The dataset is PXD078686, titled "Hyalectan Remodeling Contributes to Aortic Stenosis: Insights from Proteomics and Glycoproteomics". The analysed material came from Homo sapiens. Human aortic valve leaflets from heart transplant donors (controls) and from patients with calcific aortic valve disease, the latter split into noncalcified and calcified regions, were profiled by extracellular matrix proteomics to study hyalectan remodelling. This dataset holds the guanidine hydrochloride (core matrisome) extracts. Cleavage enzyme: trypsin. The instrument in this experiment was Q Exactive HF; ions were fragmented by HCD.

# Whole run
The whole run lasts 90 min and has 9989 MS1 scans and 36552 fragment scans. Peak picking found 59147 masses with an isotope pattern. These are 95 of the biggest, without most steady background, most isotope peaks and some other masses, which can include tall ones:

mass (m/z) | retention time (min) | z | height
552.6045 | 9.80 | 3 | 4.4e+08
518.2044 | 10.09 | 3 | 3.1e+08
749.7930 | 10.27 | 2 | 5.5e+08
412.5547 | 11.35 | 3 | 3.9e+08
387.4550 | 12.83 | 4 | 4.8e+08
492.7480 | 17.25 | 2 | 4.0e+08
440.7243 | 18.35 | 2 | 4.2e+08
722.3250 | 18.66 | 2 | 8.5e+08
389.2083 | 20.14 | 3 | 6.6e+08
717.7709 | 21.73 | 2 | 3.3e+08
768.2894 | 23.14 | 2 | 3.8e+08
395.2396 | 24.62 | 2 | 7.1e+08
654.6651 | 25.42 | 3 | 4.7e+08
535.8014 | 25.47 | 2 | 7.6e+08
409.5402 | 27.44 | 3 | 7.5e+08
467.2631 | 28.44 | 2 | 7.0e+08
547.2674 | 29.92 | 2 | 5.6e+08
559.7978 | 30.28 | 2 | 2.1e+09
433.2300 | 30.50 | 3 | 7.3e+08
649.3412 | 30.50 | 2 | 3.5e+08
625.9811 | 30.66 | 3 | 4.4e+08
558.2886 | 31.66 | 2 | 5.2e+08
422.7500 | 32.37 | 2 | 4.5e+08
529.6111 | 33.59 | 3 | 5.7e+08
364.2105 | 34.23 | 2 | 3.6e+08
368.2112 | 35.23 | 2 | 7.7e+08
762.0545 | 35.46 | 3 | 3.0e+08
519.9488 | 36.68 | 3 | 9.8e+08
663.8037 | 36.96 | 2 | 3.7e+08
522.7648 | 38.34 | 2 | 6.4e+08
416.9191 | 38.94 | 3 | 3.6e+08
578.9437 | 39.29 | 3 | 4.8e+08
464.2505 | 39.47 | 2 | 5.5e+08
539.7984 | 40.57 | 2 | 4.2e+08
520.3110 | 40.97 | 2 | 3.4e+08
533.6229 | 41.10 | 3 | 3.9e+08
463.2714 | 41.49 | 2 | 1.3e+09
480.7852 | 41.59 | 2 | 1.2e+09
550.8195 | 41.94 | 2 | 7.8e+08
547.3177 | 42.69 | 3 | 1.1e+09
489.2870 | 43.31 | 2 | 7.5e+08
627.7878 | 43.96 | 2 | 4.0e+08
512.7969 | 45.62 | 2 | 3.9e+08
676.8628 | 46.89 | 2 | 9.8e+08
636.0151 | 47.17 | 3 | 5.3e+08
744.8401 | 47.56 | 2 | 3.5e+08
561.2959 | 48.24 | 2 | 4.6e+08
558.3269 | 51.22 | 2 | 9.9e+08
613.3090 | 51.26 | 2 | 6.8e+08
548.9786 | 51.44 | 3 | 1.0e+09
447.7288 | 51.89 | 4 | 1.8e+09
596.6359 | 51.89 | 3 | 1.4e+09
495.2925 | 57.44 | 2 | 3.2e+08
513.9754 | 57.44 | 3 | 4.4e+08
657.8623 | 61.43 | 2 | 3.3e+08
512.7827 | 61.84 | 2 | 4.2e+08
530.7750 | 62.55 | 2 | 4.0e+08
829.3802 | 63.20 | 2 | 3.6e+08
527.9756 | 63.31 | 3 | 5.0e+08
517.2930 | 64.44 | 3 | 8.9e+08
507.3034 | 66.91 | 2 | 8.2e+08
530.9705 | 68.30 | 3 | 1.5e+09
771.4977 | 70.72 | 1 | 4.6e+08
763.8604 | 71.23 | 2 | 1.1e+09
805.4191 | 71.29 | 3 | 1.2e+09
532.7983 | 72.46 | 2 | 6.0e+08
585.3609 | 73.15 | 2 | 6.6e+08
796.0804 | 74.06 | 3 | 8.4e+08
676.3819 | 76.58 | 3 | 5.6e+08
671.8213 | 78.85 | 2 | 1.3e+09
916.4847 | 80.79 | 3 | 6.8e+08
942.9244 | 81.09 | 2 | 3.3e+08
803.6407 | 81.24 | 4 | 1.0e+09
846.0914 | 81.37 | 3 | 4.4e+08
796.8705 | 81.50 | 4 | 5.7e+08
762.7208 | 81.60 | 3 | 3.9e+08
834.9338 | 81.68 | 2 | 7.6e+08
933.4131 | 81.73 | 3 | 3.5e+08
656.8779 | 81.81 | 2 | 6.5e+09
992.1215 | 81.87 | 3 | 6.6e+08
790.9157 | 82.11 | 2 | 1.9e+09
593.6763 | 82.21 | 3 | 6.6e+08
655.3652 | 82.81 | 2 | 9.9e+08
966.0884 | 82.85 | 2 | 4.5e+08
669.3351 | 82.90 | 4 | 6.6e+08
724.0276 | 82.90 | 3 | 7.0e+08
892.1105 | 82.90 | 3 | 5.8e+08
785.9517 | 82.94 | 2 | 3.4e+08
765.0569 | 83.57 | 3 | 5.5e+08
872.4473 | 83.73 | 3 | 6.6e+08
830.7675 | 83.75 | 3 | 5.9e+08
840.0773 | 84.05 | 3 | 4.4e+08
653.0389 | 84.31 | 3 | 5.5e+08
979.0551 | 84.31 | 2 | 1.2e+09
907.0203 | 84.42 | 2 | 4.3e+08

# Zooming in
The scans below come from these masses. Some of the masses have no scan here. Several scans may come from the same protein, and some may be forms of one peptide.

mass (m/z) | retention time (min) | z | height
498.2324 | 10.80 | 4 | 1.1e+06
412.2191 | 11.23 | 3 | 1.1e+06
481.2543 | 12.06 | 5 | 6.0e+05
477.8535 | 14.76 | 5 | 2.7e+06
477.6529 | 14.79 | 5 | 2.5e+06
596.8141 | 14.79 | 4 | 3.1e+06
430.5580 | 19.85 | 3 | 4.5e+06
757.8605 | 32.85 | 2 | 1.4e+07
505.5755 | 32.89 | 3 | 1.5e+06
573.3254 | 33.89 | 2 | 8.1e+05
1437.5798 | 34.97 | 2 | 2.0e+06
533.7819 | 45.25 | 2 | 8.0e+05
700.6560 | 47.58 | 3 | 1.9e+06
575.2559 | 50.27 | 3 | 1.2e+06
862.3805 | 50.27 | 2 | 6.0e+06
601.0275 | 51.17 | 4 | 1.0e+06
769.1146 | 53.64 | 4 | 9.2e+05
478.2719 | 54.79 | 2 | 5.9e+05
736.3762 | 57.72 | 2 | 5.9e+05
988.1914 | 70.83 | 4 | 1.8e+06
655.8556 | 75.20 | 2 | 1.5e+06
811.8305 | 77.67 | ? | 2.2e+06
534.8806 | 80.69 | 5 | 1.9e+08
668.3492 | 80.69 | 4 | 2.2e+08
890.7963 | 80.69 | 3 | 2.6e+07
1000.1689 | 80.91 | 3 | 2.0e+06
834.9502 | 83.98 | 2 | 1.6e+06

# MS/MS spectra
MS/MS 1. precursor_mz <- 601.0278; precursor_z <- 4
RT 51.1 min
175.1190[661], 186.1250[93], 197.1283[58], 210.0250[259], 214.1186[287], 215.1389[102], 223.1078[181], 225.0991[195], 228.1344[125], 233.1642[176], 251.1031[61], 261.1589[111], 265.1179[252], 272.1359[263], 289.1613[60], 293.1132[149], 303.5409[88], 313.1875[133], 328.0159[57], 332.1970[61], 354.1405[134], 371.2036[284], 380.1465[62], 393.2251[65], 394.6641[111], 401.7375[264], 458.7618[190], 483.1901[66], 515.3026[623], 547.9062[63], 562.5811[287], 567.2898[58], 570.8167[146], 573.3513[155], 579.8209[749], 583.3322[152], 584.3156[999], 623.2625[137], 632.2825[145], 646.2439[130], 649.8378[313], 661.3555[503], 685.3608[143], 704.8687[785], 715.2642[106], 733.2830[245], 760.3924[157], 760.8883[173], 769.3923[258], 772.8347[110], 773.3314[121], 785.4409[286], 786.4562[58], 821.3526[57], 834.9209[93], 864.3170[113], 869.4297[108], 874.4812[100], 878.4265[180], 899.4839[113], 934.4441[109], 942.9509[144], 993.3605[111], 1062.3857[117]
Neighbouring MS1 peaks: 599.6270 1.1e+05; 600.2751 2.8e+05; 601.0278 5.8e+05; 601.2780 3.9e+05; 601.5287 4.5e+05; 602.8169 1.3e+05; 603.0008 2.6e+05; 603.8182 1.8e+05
Peak assignments:
- 175.1190: y1 +R
- 401.7375: y6++
- 458.7618: y7++ +N
- 515.3026: y8++ +L
- 579.8209: y9++ +E
- 661.3555: y10++ +Y
- 704.8687: y11++ +S
- 769.3923: y12++ +E
- 834.9209: y13++ +M
- 878.4265: y14++ +S
- 942.9509: y15++ +E
- 293.1132: b2 +YE
- 380.1465: b3 +S
- 646.2439: b5 +HE
- 733.2830: b6 +S
- 864.3170: b7 +M
- 993.3605: b8 +E
- 785.4409: y6-NH3
- 393.2251: y6-NH3++
- 899.4839: y7-NH3
- 570.8167: y9-H2O++
- 760.3924: y12-H2O++
- 760.8883: y12-NH3++
- 869.4297: y14-H2O++
- 934.4441: y15-NH3++
- 715.2642: b6-H2O
- 1062.3857: b9-H2O
- 265.1179: a2
- 223.1078: internal SY-CO
- 225.0991: internal SH
- 228.1344: internal LN
- 233.1642: internal FI-CO
- 251.1031: internal SY
- 261.1589: internal FI
- 354.1405: internal ESH
Hits:
* YESHESMESYELNPFINRR | very strong
From: Matrix Gla protein (MGP, P08493)

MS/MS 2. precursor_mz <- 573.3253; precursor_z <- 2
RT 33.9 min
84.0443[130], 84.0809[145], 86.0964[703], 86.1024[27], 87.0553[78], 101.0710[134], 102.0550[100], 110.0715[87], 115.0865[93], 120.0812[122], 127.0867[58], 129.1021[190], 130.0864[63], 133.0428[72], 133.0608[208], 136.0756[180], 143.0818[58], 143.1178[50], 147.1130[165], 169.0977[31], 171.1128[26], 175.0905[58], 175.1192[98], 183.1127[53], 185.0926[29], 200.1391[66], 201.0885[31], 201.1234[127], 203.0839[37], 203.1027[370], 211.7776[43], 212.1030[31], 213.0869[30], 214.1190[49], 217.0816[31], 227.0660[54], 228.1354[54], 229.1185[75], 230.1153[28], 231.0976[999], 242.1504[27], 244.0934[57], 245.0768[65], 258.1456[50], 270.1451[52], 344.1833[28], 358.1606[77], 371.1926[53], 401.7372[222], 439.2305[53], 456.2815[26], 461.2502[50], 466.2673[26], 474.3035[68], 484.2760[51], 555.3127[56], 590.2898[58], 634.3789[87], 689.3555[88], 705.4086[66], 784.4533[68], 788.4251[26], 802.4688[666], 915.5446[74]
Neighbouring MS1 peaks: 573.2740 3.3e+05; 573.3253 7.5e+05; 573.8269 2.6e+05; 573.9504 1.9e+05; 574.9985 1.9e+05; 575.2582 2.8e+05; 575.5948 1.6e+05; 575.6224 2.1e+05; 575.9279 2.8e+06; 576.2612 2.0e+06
Peak assignments:
- 147.1130: y1 +K
- 634.3789: y6
- 705.4086: y7 +A
- 802.4688: y8 +P
- 401.7372: y8++
- 915.5446: y9 +I
- 231.0976: b2 +TE
- 344.1833: b3 +I
- 129.1021: y1-H2O
- 130.0864: y1-NH3
- 784.4533: y8-H2O
- 213.0869: b2-H2O
- 203.1027: a2
- 169.0977: internal PA
- 270.1451: internal PAT
- 371.1926: internal PATT
- 484.2760: internal PATTL
- 555.3127: internal PATTLA
- 84.0443: immonium E-H2O
- 84.0809: immonium K-NH3
- 86.0964: immonium L/I
- 102.0550: immonium E
Hits:
* TEIPATTLATK | very strong
From: Isoform 4 of Target of Nesh-SH3 (ABI3BP, Q7Z7G0-4)

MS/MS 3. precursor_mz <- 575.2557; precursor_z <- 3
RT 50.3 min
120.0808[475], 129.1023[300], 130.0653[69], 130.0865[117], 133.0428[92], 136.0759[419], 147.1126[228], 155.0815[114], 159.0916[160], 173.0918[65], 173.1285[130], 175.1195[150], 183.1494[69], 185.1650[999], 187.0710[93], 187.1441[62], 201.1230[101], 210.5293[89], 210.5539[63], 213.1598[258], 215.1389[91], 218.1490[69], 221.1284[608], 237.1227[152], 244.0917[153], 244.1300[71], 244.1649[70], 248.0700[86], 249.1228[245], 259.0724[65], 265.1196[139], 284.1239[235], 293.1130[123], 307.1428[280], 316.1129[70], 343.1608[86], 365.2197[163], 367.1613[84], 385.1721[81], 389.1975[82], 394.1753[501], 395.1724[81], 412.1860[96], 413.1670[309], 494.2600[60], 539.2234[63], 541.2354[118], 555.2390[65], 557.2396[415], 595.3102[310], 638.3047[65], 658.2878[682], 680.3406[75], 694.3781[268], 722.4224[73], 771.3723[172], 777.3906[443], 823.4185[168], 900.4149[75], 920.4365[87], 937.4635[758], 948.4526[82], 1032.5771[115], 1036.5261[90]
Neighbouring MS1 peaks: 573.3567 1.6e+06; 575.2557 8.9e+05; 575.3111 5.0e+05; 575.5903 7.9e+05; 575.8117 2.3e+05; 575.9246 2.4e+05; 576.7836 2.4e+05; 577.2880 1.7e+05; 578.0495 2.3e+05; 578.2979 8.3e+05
Peak assignments:
- 147.1126: y1 +K
- 307.1428: y2 +C(+57.02)
- 394.1753: y3 +S
- 557.2396: y4 +Y
- 658.2878: y5 +T
- 771.3723: y6 +I
- 900.4149: y7 +E
- 249.1228: b2 +TF
- 412.1860: b3 +Y
- 541.2354: b4 +E
- 129.1023: y1-H2O
- 130.0865: y1-NH3
- 539.2234: y4-H2O
- 221.1284: a2
- 284.1239: internal EPG
- 316.1129: internal GEE
- 413.1670: internal EPGE
- 120.0808: immonium F
- 133.0428: immonium C(cam)
- 136.0759: immonium Y
Hits:
* TFYEPGEEITYSC(+57.02)K | very strong
From: Beta-2-glycoprotein 1 (APOH, P02749)

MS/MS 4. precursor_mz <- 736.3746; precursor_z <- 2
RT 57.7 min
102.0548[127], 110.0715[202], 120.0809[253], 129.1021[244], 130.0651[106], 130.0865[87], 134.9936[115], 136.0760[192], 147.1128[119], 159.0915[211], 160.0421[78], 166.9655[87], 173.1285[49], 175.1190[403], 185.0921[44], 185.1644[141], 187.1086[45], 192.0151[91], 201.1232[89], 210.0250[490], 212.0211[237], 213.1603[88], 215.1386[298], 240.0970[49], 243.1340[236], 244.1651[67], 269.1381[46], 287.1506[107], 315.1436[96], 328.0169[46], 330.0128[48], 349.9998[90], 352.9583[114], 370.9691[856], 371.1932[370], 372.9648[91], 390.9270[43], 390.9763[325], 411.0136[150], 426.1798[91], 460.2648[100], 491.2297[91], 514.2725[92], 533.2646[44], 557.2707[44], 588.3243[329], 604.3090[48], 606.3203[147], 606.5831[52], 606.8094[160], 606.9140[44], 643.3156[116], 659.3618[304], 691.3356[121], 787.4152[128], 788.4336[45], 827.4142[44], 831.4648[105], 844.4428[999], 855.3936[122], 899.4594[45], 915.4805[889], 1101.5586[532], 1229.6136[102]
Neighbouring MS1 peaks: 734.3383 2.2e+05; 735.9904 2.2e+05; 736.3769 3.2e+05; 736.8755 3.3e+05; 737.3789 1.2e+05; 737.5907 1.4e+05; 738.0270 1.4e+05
Peak assignments:
- 175.1190: y1 +R
- 460.2648: y3 +WV
- 588.3243: y5 +GA
- 659.3618: y6 +A
- 787.4152: y7 +Q
- 844.4428: y8 +G
- 915.4805: y9 +A
- 1101.5586: y10 +W
- 1229.6136: y11 +Q
- 243.1340: b2 +LE
- 371.1932: b3 +Q
- 557.2707: b4 +W
- 514.2725: y4-NH3
- 827.4142: y8-NH3
- 215.1386: a2
- 287.1506: internal QW-CO
- 315.1436: internal QW
- 102.0548: immonium E
- 159.0915: immonium W
Hits:
* LEQWAGQAGAWVR | very strong
From: Epidermal growth factor-like protein 8 (EGFL8, Q99944)

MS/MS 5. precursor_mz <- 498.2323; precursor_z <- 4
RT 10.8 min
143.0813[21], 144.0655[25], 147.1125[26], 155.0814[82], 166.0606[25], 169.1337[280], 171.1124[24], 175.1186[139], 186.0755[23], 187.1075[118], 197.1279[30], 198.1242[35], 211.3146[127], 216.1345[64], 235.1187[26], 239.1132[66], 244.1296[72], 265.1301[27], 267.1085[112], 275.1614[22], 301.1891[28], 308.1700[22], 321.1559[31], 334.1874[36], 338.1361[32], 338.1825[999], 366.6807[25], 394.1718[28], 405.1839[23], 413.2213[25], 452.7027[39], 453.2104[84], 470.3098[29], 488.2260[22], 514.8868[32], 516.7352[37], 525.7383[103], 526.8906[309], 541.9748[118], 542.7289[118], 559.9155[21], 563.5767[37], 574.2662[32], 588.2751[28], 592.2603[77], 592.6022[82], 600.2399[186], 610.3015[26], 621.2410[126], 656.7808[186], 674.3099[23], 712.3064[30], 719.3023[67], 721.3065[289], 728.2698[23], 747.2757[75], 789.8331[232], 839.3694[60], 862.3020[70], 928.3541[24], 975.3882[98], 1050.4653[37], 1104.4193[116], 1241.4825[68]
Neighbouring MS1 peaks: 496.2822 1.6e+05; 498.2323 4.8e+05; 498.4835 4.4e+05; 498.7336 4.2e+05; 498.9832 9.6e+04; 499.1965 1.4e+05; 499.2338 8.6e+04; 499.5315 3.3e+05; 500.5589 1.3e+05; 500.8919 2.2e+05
Peak assignments:
- 175.1186: y1 +R
- 338.1825: y2 +Y
- 453.2104: y3 +D
- 728.2698: y5 +C(+57.02)D
- 928.3541: y7 +EA
- 542.7289: y8++ +R
- 600.2399: y9++ +N(+0.98)
- 656.7808: y10++ +L
- 721.3065: y11++ +E
- 789.8331: y12++ +H
- 526.8906: y12+++
- 839.3694: y13++ +V
- 559.9155: y13+++
- 592.2603: y14+++ +P
- 216.1345: b2 +SK
- 275.1614: b5++ +PVH
- 321.1559: y2-NH3
- 712.3064: y11-H2O++
- 198.1242: b2-H2O
- 169.1337: internal PV-CO
- 197.1279: internal PV
- 239.1132: internal HE-CO
- 267.1085: internal HE
- 334.1874: internal PVH
Hits:
* SKPVHELN(+0.98)REAC(+57.02)DDYR | very strong
From: Matrix Gla protein (MGP, P08493)

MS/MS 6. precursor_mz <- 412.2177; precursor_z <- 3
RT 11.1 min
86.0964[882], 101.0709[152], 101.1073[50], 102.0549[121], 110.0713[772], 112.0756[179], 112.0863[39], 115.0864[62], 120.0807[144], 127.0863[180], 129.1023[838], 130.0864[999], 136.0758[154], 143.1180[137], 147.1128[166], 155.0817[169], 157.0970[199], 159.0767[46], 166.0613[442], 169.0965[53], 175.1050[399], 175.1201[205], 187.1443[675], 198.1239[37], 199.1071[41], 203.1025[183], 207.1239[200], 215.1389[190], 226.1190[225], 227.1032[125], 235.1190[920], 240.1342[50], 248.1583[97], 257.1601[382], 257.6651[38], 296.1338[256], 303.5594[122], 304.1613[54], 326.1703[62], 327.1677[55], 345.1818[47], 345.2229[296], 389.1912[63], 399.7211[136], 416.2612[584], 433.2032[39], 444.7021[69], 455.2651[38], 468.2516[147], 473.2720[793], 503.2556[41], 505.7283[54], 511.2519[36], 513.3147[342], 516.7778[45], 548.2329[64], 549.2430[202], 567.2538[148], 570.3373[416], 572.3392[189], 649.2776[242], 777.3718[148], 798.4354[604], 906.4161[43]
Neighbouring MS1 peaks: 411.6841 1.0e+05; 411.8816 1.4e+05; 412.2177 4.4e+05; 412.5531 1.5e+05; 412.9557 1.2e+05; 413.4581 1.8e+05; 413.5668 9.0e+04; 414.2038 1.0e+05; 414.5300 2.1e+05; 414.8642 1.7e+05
Peak assignments:
- 147.1128: y1 +K
- 248.1583: y2 +T
- 473.2720: y4 +PQ
- 572.3392: y5 +V
- 798.4354: y7 +PE
- 399.7211: y7++
- 468.2516: y8++ +H
- 516.7778: y9++ +P
- 203.1025: b2 +TT
- 129.1023: y1-H2O
- 130.0864: y1-NH3
- 455.2651: y4-H2O
- 175.1050: a2
- 326.1703: internal PEV
- 327.1677: internal PQT
- 101.0709: immonium Q
- 101.1073: immonium K
- 102.0549: immonium E
- 110.0713: immonium H
Hits:
* TTPHPEVPQTK | very strong
From: Isoform 4 of Target of Nesh-SH3 (ABI3BP, Q7Z7G0-4)

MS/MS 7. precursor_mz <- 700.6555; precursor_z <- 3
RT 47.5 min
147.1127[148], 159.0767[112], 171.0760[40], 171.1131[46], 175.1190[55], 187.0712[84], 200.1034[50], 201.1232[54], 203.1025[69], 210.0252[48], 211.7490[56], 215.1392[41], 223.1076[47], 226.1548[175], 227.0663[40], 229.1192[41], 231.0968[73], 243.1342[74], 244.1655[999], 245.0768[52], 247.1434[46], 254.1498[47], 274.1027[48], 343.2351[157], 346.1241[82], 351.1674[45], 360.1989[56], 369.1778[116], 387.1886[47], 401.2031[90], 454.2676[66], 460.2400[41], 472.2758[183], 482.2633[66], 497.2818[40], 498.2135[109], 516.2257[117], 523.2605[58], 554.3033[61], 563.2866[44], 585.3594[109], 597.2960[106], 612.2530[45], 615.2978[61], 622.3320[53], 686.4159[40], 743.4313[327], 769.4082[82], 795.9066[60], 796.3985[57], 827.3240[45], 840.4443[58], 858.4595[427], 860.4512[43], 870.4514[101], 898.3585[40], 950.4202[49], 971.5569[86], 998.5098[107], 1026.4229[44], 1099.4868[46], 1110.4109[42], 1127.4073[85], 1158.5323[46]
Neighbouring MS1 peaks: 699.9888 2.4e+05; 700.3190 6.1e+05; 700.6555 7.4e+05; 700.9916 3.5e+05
Peak assignments:
- 147.1127: y1 +K
- 244.1655: y2 +P
- 343.2351: y3 +V
- 472.2758: y4 +E
- 585.3594: y5 +I
- 686.4159: y6 +T
- 743.4313: y7 +G
- 858.4595: y8 +D
- 827.3240: b7
- 898.3585: b8 +A
- 1026.4229: b9 +Q
- 226.1548: y2-H2O
- 454.2676: y4-H2O
- 840.4443: y8-H2O
- 159.0767: internal GT
- 187.0712: internal DA
- 200.1034: internal AQ
- 201.1232: internal ID-CO
- 203.1025: internal TE-CO
- 215.1392: internal TI
- 227.0663: internal ED-H2O
- 229.1192: internal ID
- 231.0968: internal TE
- 243.1342: internal IE
- 245.0768: internal ED
- 274.1027: internal DGT
- 346.1241: internal TED
- 387.1886: internal IDGT
- 401.2031: internal GTIE
Hits:
* KCSYTEDAQCIDGTIEVPK | strong
From: Beta-2-glycoprotein 1 (APOH, P02749)

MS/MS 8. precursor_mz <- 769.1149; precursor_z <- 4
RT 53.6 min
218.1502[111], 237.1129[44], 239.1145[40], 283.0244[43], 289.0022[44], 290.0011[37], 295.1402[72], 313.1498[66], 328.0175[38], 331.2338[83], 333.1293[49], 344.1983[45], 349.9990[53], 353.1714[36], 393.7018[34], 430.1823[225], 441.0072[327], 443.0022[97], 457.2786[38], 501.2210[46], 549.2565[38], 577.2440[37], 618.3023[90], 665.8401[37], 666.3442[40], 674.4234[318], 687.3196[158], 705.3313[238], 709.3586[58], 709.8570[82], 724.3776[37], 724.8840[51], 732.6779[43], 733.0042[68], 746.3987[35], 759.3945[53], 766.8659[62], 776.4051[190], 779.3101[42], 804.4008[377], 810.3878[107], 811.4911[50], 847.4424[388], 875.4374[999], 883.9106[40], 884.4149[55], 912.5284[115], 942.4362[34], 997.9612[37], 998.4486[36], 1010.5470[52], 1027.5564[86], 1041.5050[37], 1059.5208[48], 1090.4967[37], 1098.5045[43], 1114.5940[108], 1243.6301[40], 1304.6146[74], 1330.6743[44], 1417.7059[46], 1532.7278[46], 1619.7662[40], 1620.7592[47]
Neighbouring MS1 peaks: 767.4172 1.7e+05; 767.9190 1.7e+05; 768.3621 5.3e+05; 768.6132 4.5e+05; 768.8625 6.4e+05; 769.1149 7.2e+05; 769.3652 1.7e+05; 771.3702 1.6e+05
Peak assignments: no assignments
Hits: no confident match

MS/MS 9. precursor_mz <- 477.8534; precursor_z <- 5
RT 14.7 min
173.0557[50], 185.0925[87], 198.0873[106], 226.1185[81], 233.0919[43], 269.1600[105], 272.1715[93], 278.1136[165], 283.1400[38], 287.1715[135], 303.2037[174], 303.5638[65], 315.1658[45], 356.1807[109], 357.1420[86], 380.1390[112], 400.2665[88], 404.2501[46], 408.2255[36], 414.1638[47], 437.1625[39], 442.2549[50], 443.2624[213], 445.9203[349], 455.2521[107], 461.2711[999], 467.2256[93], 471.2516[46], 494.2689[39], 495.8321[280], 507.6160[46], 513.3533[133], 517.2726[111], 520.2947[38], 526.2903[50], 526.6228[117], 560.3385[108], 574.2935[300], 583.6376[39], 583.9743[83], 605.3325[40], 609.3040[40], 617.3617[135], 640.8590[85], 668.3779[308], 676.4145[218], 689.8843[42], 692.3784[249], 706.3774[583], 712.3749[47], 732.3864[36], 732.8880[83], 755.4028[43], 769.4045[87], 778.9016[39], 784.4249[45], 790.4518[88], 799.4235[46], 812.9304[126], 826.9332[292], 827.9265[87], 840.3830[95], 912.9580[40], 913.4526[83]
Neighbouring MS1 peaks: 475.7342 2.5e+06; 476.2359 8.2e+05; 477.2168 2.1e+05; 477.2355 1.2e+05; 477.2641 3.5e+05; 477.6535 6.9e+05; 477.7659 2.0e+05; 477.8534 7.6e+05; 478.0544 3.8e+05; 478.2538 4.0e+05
Peak assignments:
- 303.2037: y3 +GVK
- 404.2501: y4 +T
- 461.2711: y5 +G
- 560.3385: y6 +V
- 617.3617: y7 +G
- 732.3864: y8 +N(+0.98)
- 520.2947: b9++
- 640.8590: b12++ +PSG
- 706.3774: b13++ +M
- 471.2516: b13+++
- 826.9332: b16++ +PSG
- 912.9580: b18++ +N(+0.98)G
- 443.2624: y5-H2O
- 185.0925: b2-H2O
- 315.1658: internal GVGT
- 357.1420: internal PSGN(+0.98)
- 414.1638: internal PSGN(+0.98)G
- 913.4526: b18++ M+1
Hits:
* TTTRPTRPKPSGMPSGN(+0.98)GVGTGVK via the M+1 peak | strong
From: Isoform 4 of Target of Nesh-SH3 (ABI3BP, Q7Z7G0-4) (or a close relative)

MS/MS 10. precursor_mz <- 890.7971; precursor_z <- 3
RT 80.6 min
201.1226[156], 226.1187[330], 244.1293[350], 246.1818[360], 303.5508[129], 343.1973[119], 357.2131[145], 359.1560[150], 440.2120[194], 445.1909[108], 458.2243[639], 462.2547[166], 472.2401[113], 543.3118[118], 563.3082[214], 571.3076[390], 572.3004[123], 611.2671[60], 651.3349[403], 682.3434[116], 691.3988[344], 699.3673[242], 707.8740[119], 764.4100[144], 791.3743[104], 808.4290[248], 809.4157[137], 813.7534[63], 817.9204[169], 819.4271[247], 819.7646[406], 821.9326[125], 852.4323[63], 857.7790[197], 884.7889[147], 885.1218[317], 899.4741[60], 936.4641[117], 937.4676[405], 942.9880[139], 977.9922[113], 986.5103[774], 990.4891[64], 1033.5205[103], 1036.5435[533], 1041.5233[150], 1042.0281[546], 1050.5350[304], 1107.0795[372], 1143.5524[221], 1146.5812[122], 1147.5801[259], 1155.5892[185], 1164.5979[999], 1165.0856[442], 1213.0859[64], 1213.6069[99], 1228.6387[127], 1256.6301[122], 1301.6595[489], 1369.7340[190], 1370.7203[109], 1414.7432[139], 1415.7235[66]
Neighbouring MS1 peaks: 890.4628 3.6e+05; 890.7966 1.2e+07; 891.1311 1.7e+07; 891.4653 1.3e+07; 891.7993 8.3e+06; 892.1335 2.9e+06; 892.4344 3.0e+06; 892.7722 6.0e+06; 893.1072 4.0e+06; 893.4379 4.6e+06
Peak assignments:
- 246.1818: y2 +VK
- 462.2547: y4 +SE
- 563.3082: y5 +T
- 691.3988: y6 +K
- 343.1973: b3 +VDK
- 458.2243: b4 +D
- 571.3076: b5 +L
- 699.3673: b6 +Q
- 899.4741: b8 +SL
- 1143.5524: b10 +ED
- 1256.6301: b11 +I
- 1369.7340: b12 +L
- 817.9204: b14++ +HQ
- 1147.5801: b20++
- 357.2131: y3-H2O
- 440.2120: b4-H2O
- 682.3434: b6-NH3
- 809.4157: b14-NH3++
- 543.3118: a5
- 1228.6387: a11
- 359.1560: internal DKD
- 445.1909: internal SLED
- 472.2401: internal DKDL
Hits:
* VDKDLQSLEDILHQVEN(+0.98)KTSEVK via the M+2 peak | strong
From: Fibrinogen gamma chain (FGG, P02679)

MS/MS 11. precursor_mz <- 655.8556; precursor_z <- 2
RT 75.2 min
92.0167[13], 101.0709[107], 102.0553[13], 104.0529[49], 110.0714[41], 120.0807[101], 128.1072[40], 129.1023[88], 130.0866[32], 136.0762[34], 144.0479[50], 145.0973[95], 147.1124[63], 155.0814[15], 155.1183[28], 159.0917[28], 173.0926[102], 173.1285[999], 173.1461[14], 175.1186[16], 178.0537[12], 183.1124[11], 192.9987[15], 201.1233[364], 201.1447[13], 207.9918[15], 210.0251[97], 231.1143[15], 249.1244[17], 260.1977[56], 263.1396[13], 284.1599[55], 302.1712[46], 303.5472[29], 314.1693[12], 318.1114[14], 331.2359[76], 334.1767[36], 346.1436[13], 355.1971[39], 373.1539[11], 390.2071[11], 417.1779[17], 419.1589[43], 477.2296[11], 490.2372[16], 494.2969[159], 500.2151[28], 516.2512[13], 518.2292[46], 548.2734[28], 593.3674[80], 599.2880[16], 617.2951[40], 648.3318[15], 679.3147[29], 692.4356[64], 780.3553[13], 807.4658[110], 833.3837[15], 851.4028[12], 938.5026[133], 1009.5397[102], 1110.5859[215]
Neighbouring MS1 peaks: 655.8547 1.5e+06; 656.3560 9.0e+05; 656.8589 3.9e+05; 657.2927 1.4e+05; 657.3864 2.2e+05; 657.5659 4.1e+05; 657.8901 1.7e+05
Peak assignments:
- 147.1124: y1 +K
- 260.1977: y2 +L
- 331.2359: y3 +A
- 494.2969: y4 +Y
- 593.3674: y5 +V
- 692.4356: y6 +V
- 807.4658: y7 +D
- 938.5026: y8 +M
- 1009.5397: y9 +A
- 1110.5859: y10 +T
- 201.1233: b2 +TV
- 302.1712: b3 +T
- 129.1023: y1-H2O
- 130.0866: y1-NH3
- 183.1124: b2-H2O
- 284.1599: b3-H2O
- 355.1971: b4-H2O
- 173.1285: a2
- 145.0973: internal TA-CO
- 155.0814: internal TA-H2O
- 173.0926: internal TA
- 263.1396: internal VY
- 314.1693: internal DVV
- 318.1114: internal AMD
- 334.1767: internal VYA
- 346.1436: internal MDV
- 417.1779: internal AMDV
- 419.1589: internal TAMD
- 104.0529: immonium M
- 136.0762: immonium Y
Hits:
* TVTAMDVVYALK | very strong
From: Histone H4 (H4C1, P62805)

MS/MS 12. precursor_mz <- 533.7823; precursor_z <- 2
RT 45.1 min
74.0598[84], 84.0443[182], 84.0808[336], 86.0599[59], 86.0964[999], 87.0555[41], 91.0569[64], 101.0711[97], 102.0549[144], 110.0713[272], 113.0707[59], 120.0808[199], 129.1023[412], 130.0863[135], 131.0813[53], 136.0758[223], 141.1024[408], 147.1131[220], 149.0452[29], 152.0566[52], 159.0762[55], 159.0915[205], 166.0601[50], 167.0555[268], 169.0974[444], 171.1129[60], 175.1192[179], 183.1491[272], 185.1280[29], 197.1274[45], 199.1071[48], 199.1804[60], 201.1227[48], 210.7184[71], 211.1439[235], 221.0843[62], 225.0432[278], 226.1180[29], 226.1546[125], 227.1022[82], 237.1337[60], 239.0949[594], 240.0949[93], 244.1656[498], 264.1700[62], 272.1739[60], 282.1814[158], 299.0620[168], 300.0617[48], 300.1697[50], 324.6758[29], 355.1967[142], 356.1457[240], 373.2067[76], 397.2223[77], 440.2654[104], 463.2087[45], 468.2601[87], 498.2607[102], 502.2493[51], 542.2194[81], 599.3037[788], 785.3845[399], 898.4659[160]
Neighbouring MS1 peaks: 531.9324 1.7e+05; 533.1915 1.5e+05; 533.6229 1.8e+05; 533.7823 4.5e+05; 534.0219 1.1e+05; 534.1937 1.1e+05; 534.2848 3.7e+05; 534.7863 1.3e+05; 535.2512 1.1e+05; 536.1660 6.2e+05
Peak assignments:
- 147.1131: y1 +K
- 244.1656: y2 +P
- 373.2067: y3 +E
- 502.2493: y4 +E
- 599.3037: y5 +P
- 785.3845: y6 +W
- 898.4659: y7 +L
- 498.2607: y8++ +P
- 169.0974: b2 +AP
- 282.1814: b3 +L
- 468.2601: b4 +W
- 129.1023: y1-H2O
- 130.0863: y1-NH3
- 226.1546: y2-H2O
- 355.1967: y3-H2O
- 264.1700: b3-H2O
- 141.1024: a2
- 440.2654: a4
- 183.1491: internal PL-CO
- 199.1071: internal PE-CO
- 211.1439: internal PL
- 227.1022: internal PE
- 272.1739: internal LW-CO
- 300.1697: internal LW
- 356.1457: internal PEE
- 397.2223: internal PLW
- 84.0443: immonium E-H2O
- 84.0808: immonium K-NH3
- 86.0964: immonium L/I
- 102.0549: immonium E
- 159.0915: immonium W
Hits:
* APLWPEEPK | very strong
From: Isoform 3 of Target of Nesh-SH3 (ABI3BP, Q7Z7G0-3)

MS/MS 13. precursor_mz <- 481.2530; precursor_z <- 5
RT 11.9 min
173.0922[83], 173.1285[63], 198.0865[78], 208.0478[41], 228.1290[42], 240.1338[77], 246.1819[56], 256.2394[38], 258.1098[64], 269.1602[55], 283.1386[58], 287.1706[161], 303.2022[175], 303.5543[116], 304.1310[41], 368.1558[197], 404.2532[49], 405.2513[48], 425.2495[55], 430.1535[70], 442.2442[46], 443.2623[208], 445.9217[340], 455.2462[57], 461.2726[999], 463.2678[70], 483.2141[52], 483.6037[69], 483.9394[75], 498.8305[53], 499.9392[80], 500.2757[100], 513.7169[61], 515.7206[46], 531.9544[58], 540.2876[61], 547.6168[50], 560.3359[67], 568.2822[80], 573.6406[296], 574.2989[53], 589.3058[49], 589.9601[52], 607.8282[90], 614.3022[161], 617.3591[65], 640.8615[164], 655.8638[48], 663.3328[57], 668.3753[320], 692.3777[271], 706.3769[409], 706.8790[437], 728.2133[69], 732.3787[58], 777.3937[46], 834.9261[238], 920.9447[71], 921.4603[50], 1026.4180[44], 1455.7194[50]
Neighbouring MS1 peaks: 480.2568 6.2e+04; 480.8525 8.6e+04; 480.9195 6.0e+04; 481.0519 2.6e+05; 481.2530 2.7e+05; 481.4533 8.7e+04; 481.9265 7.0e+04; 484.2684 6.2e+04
Peak assignments:
- 246.1819: y2 +VK
- 303.2022: y3 +G
- 404.2532: y4 +T
- 461.2726: y5 +G
- 560.3359: y6 +V
- 617.3591: y7 +G
- 732.3787: y8 +N(+0.98)
- 640.8615: b12++
- 834.9261: b16++
- 920.9447: b18++ +N(+0.98)G
- 614.3022: b18+++
- 443.2623: y5-H2O
- 442.2442: b4-H2O
- 540.2876: b5-NH3
Hits:
* TTTRPTRPKPSGM(+15.99)PSGN(+0.98)GVGTGVK via the M+2 peak | strong
From: Isoform 4 of Target of Nesh-SH3 (ABI3BP, Q7Z7G0-4) (or a close relative)

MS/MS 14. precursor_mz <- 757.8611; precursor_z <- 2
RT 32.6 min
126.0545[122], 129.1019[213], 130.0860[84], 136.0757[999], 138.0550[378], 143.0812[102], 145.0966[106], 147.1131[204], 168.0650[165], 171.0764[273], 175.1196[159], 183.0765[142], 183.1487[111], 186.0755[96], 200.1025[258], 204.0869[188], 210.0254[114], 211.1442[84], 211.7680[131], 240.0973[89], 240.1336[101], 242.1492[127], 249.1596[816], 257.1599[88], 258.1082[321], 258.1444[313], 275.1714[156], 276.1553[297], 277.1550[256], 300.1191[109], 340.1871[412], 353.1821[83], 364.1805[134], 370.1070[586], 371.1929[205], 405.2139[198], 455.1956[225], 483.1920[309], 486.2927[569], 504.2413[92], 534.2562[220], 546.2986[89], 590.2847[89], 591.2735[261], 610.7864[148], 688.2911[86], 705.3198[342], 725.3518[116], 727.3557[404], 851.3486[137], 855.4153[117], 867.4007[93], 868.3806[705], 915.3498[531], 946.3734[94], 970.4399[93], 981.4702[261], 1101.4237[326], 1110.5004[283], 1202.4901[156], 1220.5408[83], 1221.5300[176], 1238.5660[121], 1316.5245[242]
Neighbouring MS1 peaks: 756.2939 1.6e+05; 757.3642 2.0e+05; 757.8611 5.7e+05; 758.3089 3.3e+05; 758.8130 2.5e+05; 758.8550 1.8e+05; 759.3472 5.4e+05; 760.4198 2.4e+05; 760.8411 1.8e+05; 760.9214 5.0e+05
Peak assignments:
- 147.1131: y1 +K
- 275.1714: y2 +Q
- 504.2413: y4 +NN(+0.98)
- 591.2735: y5 +S
- 705.3198: y6 +N
- 868.3806: y7 +Y
- 981.4702: y8 +I
- 1110.5004: y9 +E
- 1238.5660: y10 +Q
- 277.1550: b2 +YL
- 405.2139: b3 +Q
- 534.2562: b4 +E
- 129.1019: y1-H2O
- 130.0860: y1-NH3
- 257.1599: y2-H2O
- 258.1444: y2-NH3
- 688.2911: y6-NH3
- 851.3486: y7-NH3
- 1221.5300: y10-NH3
- 610.7864: y10-H2O++
- 249.1596: a2
- 240.0973: internal QE-H2O
- 242.1492: internal LQ
- 258.1082: internal QE
- 353.1821: internal LQE-H2O
- 371.1929: internal LQE
- 136.0757: immonium Y
Hits:
* YLQEIYNSNN(+0.98)QK | strong
* YLQEIYNSN(+0.98)NQK | very weak
The peaks do not settle the modification site.
From: Fibrinogen gamma chain (FGG, P02679)

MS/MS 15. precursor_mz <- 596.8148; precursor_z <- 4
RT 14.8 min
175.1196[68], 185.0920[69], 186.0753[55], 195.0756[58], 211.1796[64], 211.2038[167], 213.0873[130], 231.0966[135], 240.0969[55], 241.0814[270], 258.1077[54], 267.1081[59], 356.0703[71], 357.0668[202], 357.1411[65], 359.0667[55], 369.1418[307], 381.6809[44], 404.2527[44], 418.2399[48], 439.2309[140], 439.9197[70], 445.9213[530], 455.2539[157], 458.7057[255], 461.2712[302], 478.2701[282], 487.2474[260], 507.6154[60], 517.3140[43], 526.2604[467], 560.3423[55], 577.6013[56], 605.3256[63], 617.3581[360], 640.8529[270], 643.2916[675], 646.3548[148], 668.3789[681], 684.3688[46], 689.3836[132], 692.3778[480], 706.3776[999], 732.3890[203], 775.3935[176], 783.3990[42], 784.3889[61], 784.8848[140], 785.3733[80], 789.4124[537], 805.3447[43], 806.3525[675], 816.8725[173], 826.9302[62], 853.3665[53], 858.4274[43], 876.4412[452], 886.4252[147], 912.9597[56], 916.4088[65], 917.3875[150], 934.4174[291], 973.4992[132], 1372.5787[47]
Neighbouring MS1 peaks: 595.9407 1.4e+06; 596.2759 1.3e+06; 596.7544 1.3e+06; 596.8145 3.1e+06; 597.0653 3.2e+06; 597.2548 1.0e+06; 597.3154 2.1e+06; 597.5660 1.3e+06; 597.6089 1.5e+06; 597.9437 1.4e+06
Peak assignments:
- 404.2527: y4
- 461.2712: y5 +G
- 560.3423: y6 +V
- 617.3581: y7 +G
- 732.3890: y8 +N(+0.98)
- 789.4124: y9 +G
- 876.4412: y10 +S
- 973.4992: y11 +P
- 487.2474: y11++
- 640.8529: b12++
- 706.3776: b13++ +M
- 826.9302: b16++ +PSG
- 912.9597: b18++ +N(+0.98)G
- 858.4274: y10-H2O
- 185.0920: b2-H2O
- 357.1411: internal PSGN(+0.98)
Hits:
* TTTRPTRPKPSGMPSGN(+0.98)GVGTGVK | strong
From: Isoform 4 of Target of Nesh-SH3 (ABI3BP, Q7Z7G0-4) (or a close relative)

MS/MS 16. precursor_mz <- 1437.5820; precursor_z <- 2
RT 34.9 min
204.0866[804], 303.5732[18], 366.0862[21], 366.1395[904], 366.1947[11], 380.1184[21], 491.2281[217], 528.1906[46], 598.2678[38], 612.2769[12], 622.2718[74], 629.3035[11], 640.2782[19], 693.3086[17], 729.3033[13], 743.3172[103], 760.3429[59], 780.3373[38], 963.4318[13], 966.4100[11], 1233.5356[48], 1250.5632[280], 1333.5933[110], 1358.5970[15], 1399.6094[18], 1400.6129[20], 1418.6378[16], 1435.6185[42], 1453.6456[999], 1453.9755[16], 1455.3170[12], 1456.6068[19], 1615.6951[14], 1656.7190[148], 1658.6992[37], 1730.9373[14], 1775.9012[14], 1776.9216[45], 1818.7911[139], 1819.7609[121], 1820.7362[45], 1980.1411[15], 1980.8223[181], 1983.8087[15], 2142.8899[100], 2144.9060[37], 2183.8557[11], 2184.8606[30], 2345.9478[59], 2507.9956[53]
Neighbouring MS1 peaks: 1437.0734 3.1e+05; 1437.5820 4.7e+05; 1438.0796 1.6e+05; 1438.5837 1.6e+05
Peak assignments:
- 491.2281: y4
- 622.2718: y5 +M
- 693.3086: y6 +A
- 780.3373: y7 +S
- 966.4100: y8 +W
- 629.3035: b6
- 760.3429: b7 +M
- 612.2769: b6-NH3
- 743.3172: b7-NH3
- 204.0866: HexNAc oxonium
- 366.1395: HexHexNAc oxonium
- 528.1906: Hex2HexNAc oxonium
- 1250.5632: Y0
- 1453.6456: Y1
- 1656.7190: Y2
- 1818.7911: Y3
- 1980.8223: Y4
- 2142.8899: Y5
Hits:
* LGN(+1622.58)WSAMPSC(+57.02)K via the M+1 peak | strong
From: Beta-2-glycoprotein 1 (APOH, P02749)

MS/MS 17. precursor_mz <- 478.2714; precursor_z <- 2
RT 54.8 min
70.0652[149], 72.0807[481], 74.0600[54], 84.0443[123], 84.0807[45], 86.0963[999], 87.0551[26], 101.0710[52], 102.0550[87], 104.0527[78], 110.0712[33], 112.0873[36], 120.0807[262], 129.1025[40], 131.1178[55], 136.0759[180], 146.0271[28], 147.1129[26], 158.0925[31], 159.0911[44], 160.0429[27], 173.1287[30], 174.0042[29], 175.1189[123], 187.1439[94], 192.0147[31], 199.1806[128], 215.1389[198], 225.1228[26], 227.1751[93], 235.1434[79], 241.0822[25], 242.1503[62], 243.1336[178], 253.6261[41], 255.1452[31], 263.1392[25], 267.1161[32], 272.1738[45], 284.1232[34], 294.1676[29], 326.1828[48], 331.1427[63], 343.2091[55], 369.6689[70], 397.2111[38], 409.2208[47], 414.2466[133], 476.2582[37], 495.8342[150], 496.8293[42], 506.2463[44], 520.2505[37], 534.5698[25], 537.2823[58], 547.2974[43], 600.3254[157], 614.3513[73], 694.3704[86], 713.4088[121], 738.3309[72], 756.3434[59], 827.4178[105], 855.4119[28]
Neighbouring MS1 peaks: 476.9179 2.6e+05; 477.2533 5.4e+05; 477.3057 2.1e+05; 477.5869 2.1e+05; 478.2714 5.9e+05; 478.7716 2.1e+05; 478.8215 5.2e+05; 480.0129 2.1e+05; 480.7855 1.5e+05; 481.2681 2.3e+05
Peak assignments:
- 175.1189: y1 +R
- 343.2091: y3 +PA
- 414.2466: y4 +A
- 600.3254: y5 +W
- 713.4088: y6 +L
- 243.1336: b2 +LE
- 158.0925: y1-NH3
- 326.1828: y3-NH3
- 225.1228: b2-H2O
- 215.1389: a2
- 70.0652: immonium P
- 84.0443: immonium E-H2O
- 86.0963: immonium L/I
- 102.0550: immonium E
- 112.0873: immonium R-NH3
- 159.0911: immonium W
Hits:
* LELWAPAR | very strong
From: Protein Wnt-9b (WNT9B, O14905)

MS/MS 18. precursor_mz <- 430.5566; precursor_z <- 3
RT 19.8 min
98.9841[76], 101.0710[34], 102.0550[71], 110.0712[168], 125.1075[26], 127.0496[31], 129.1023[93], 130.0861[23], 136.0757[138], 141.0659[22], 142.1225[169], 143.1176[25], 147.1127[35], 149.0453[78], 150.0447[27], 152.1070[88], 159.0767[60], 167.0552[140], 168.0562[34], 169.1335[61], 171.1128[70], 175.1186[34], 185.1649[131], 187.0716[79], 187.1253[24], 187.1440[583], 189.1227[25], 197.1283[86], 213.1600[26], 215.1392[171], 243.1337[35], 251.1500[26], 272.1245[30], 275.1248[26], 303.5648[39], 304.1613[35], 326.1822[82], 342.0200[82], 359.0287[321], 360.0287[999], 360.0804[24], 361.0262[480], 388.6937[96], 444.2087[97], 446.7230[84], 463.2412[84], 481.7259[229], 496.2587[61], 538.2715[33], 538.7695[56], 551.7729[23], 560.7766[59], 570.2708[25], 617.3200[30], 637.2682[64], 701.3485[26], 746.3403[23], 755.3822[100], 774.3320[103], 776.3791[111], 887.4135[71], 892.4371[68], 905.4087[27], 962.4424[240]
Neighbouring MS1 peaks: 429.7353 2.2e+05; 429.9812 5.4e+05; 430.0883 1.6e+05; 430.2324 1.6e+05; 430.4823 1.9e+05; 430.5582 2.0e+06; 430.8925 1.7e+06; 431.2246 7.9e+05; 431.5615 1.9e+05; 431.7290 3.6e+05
Peak assignments:
- 189.1227: y2 +LG
- 326.1822: y3 +H
- 463.2412: y4 +H
- 776.3791: y7 +GQQ
- 388.6937: y7++
- 962.4424: y9 +GE
- 481.7259: y9++
- 538.2715: y10++ +I
- 215.1392: b2 +LT
- 171.1128: y2-H2O
- 887.4135: y8-H2O
- 444.2087: y8-H2O++
- 197.1283: b2-H2O
- 187.1440: a2
- 101.0710: immonium Q
- 102.0550: immonium E
- 110.0712: immonium H
Hits:
* LTIGEGQQHHLG | very strong
From: Fibrinogen gamma chain (FGG, P02679)

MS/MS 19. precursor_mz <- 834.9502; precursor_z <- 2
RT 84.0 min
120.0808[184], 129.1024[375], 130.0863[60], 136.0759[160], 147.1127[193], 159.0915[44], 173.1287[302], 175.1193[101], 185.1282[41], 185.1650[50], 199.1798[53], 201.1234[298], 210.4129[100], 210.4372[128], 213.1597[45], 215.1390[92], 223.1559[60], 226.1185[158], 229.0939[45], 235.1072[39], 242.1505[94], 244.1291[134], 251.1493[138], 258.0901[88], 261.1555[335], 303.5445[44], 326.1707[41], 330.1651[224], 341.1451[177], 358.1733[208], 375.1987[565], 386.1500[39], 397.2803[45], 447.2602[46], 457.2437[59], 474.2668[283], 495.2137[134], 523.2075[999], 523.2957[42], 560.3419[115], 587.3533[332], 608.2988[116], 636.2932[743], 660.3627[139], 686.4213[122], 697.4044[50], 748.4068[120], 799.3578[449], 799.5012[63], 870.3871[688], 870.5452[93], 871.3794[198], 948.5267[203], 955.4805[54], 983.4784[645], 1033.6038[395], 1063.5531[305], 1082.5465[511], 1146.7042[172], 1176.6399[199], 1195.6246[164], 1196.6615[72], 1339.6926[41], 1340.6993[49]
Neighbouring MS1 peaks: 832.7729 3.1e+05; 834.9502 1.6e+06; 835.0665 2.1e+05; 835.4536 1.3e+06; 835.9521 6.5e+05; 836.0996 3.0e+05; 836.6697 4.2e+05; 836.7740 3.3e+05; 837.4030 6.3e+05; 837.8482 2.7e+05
Peak assignments:
- 175.1193: y1 +R
- 474.2668: y4 +TPT
- 587.3533: y5 +L
- 686.4213: y6 +V
- 799.5012: y7 +L
- 870.3871: b8
- 983.4784: b9 +L
- 1082.5465: b10 +V
- 1195.6246: b11 +L
- 457.2437: y4-NH3
- 955.4805: a9
Hits:
* EQRNGPGMLVLTPTR | strong
From: Probable ATP-dependent RNA helicase DDX53 (DDX53, Q86TM3)

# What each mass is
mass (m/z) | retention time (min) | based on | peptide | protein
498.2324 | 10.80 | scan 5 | SKPVHELN(+0.98)REAC(+57.02)DDYR | MGP
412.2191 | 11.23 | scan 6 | TTPHPEVPQTK | ABI3BP
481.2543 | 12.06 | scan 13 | TTTRPTRPKPSGM(+15.99)PSGN(+0.98)GVGTGVK via the M+2 peak | ABI3BP (or a close relative)
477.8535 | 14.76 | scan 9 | TTTRPTRPKPSGMPSGN(+0.98)GVGTGVK via the M+1 peak | ABI3BP (or a close relative)
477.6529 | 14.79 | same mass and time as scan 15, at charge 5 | TTTRPTRPKPSGMPSGN(+0.98)GVGTGVK | ABI3BP (or a close relative)
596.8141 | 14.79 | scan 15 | TTTRPTRPKPSGMPSGN(+0.98)GVGTGVK | ABI3BP (or a close relative)
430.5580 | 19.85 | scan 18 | LTIGEGQQHHLG | FGG
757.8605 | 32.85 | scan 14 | YLQEIYNSNN(+0.98)QK (site uncertain) | FGG
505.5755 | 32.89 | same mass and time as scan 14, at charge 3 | YLQEIYNSNN(+0.98)QK (site uncertain) | FGG
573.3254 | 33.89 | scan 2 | TEIPATTLATK | ABI3BP
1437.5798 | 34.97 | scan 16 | LGN(+1622.58)WSAMPSC(+57.02)K via the M+1 peak | APOH
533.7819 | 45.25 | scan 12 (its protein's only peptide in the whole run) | APLWPEEPK | ABI3BP (rests on one peptide)
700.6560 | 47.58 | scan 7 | KCSYTEDAQCIDGTIEVPK | APOH
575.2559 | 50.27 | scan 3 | TFYEPGEEITYSC(+57.02)K | APOH
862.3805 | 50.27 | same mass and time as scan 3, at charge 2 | TFYEPGEEITYSC(+57.02)K | APOH
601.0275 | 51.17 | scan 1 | YESHESMESYELNPFINRR | MGP
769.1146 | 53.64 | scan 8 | unknown | -
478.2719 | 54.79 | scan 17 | LELWAPAR | WNT9B
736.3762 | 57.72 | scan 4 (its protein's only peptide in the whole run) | LEQWAGQAGAWVR | EGFL8 (rests on one peptide)
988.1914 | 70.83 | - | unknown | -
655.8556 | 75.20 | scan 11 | TVTAMDVVYALK | H4C1
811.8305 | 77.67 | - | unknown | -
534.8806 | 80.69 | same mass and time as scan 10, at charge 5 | VDKDLQSLEDILHQVEN(+0.98)KTSEVK via the M+2 peak | FGG
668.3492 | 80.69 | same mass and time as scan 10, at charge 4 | VDKDLQSLEDILHQVEN(+0.98)KTSEVK via the M+2 peak | FGG
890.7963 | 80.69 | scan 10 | VDKDLQSLEDILHQVEN(+0.98)KTSEVK via the M+2 peak | FGG
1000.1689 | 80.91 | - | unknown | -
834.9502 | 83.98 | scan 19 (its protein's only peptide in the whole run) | EQRNGPGMLVLTPTR | DDX53 (rests on one peptide)

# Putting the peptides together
- Scans 1 and 5: 2 peptides of Matrix Gla protein (MGP, P08493). These scans cover residues 20-38 and 62-77 of its 103 residues.
- Scans 2, 6, 9, 13 and 15: 3 peptides of Isoform 4 of Target of Nesh-SH3 (ABI3BP, Q7Z7G0-4). These scans cover residues 82-92, 134-144 and 365-388 of its 784 residues. 1 of the peptides could also come from a close relative.
- Scans 3, 7 and 16: 3 peptides of Beta-2-glycoprotein 1 (APOH, P02749). These scans cover residues 39-52, 251-261 and 306-324 of its 345 residues.
- Scans 10, 14 and 18: 3 peptides of Fibrinogen gamma chain (FGG, P02679). These scans cover residues 62-84, 135-146 and 418-429 of its 453 residues.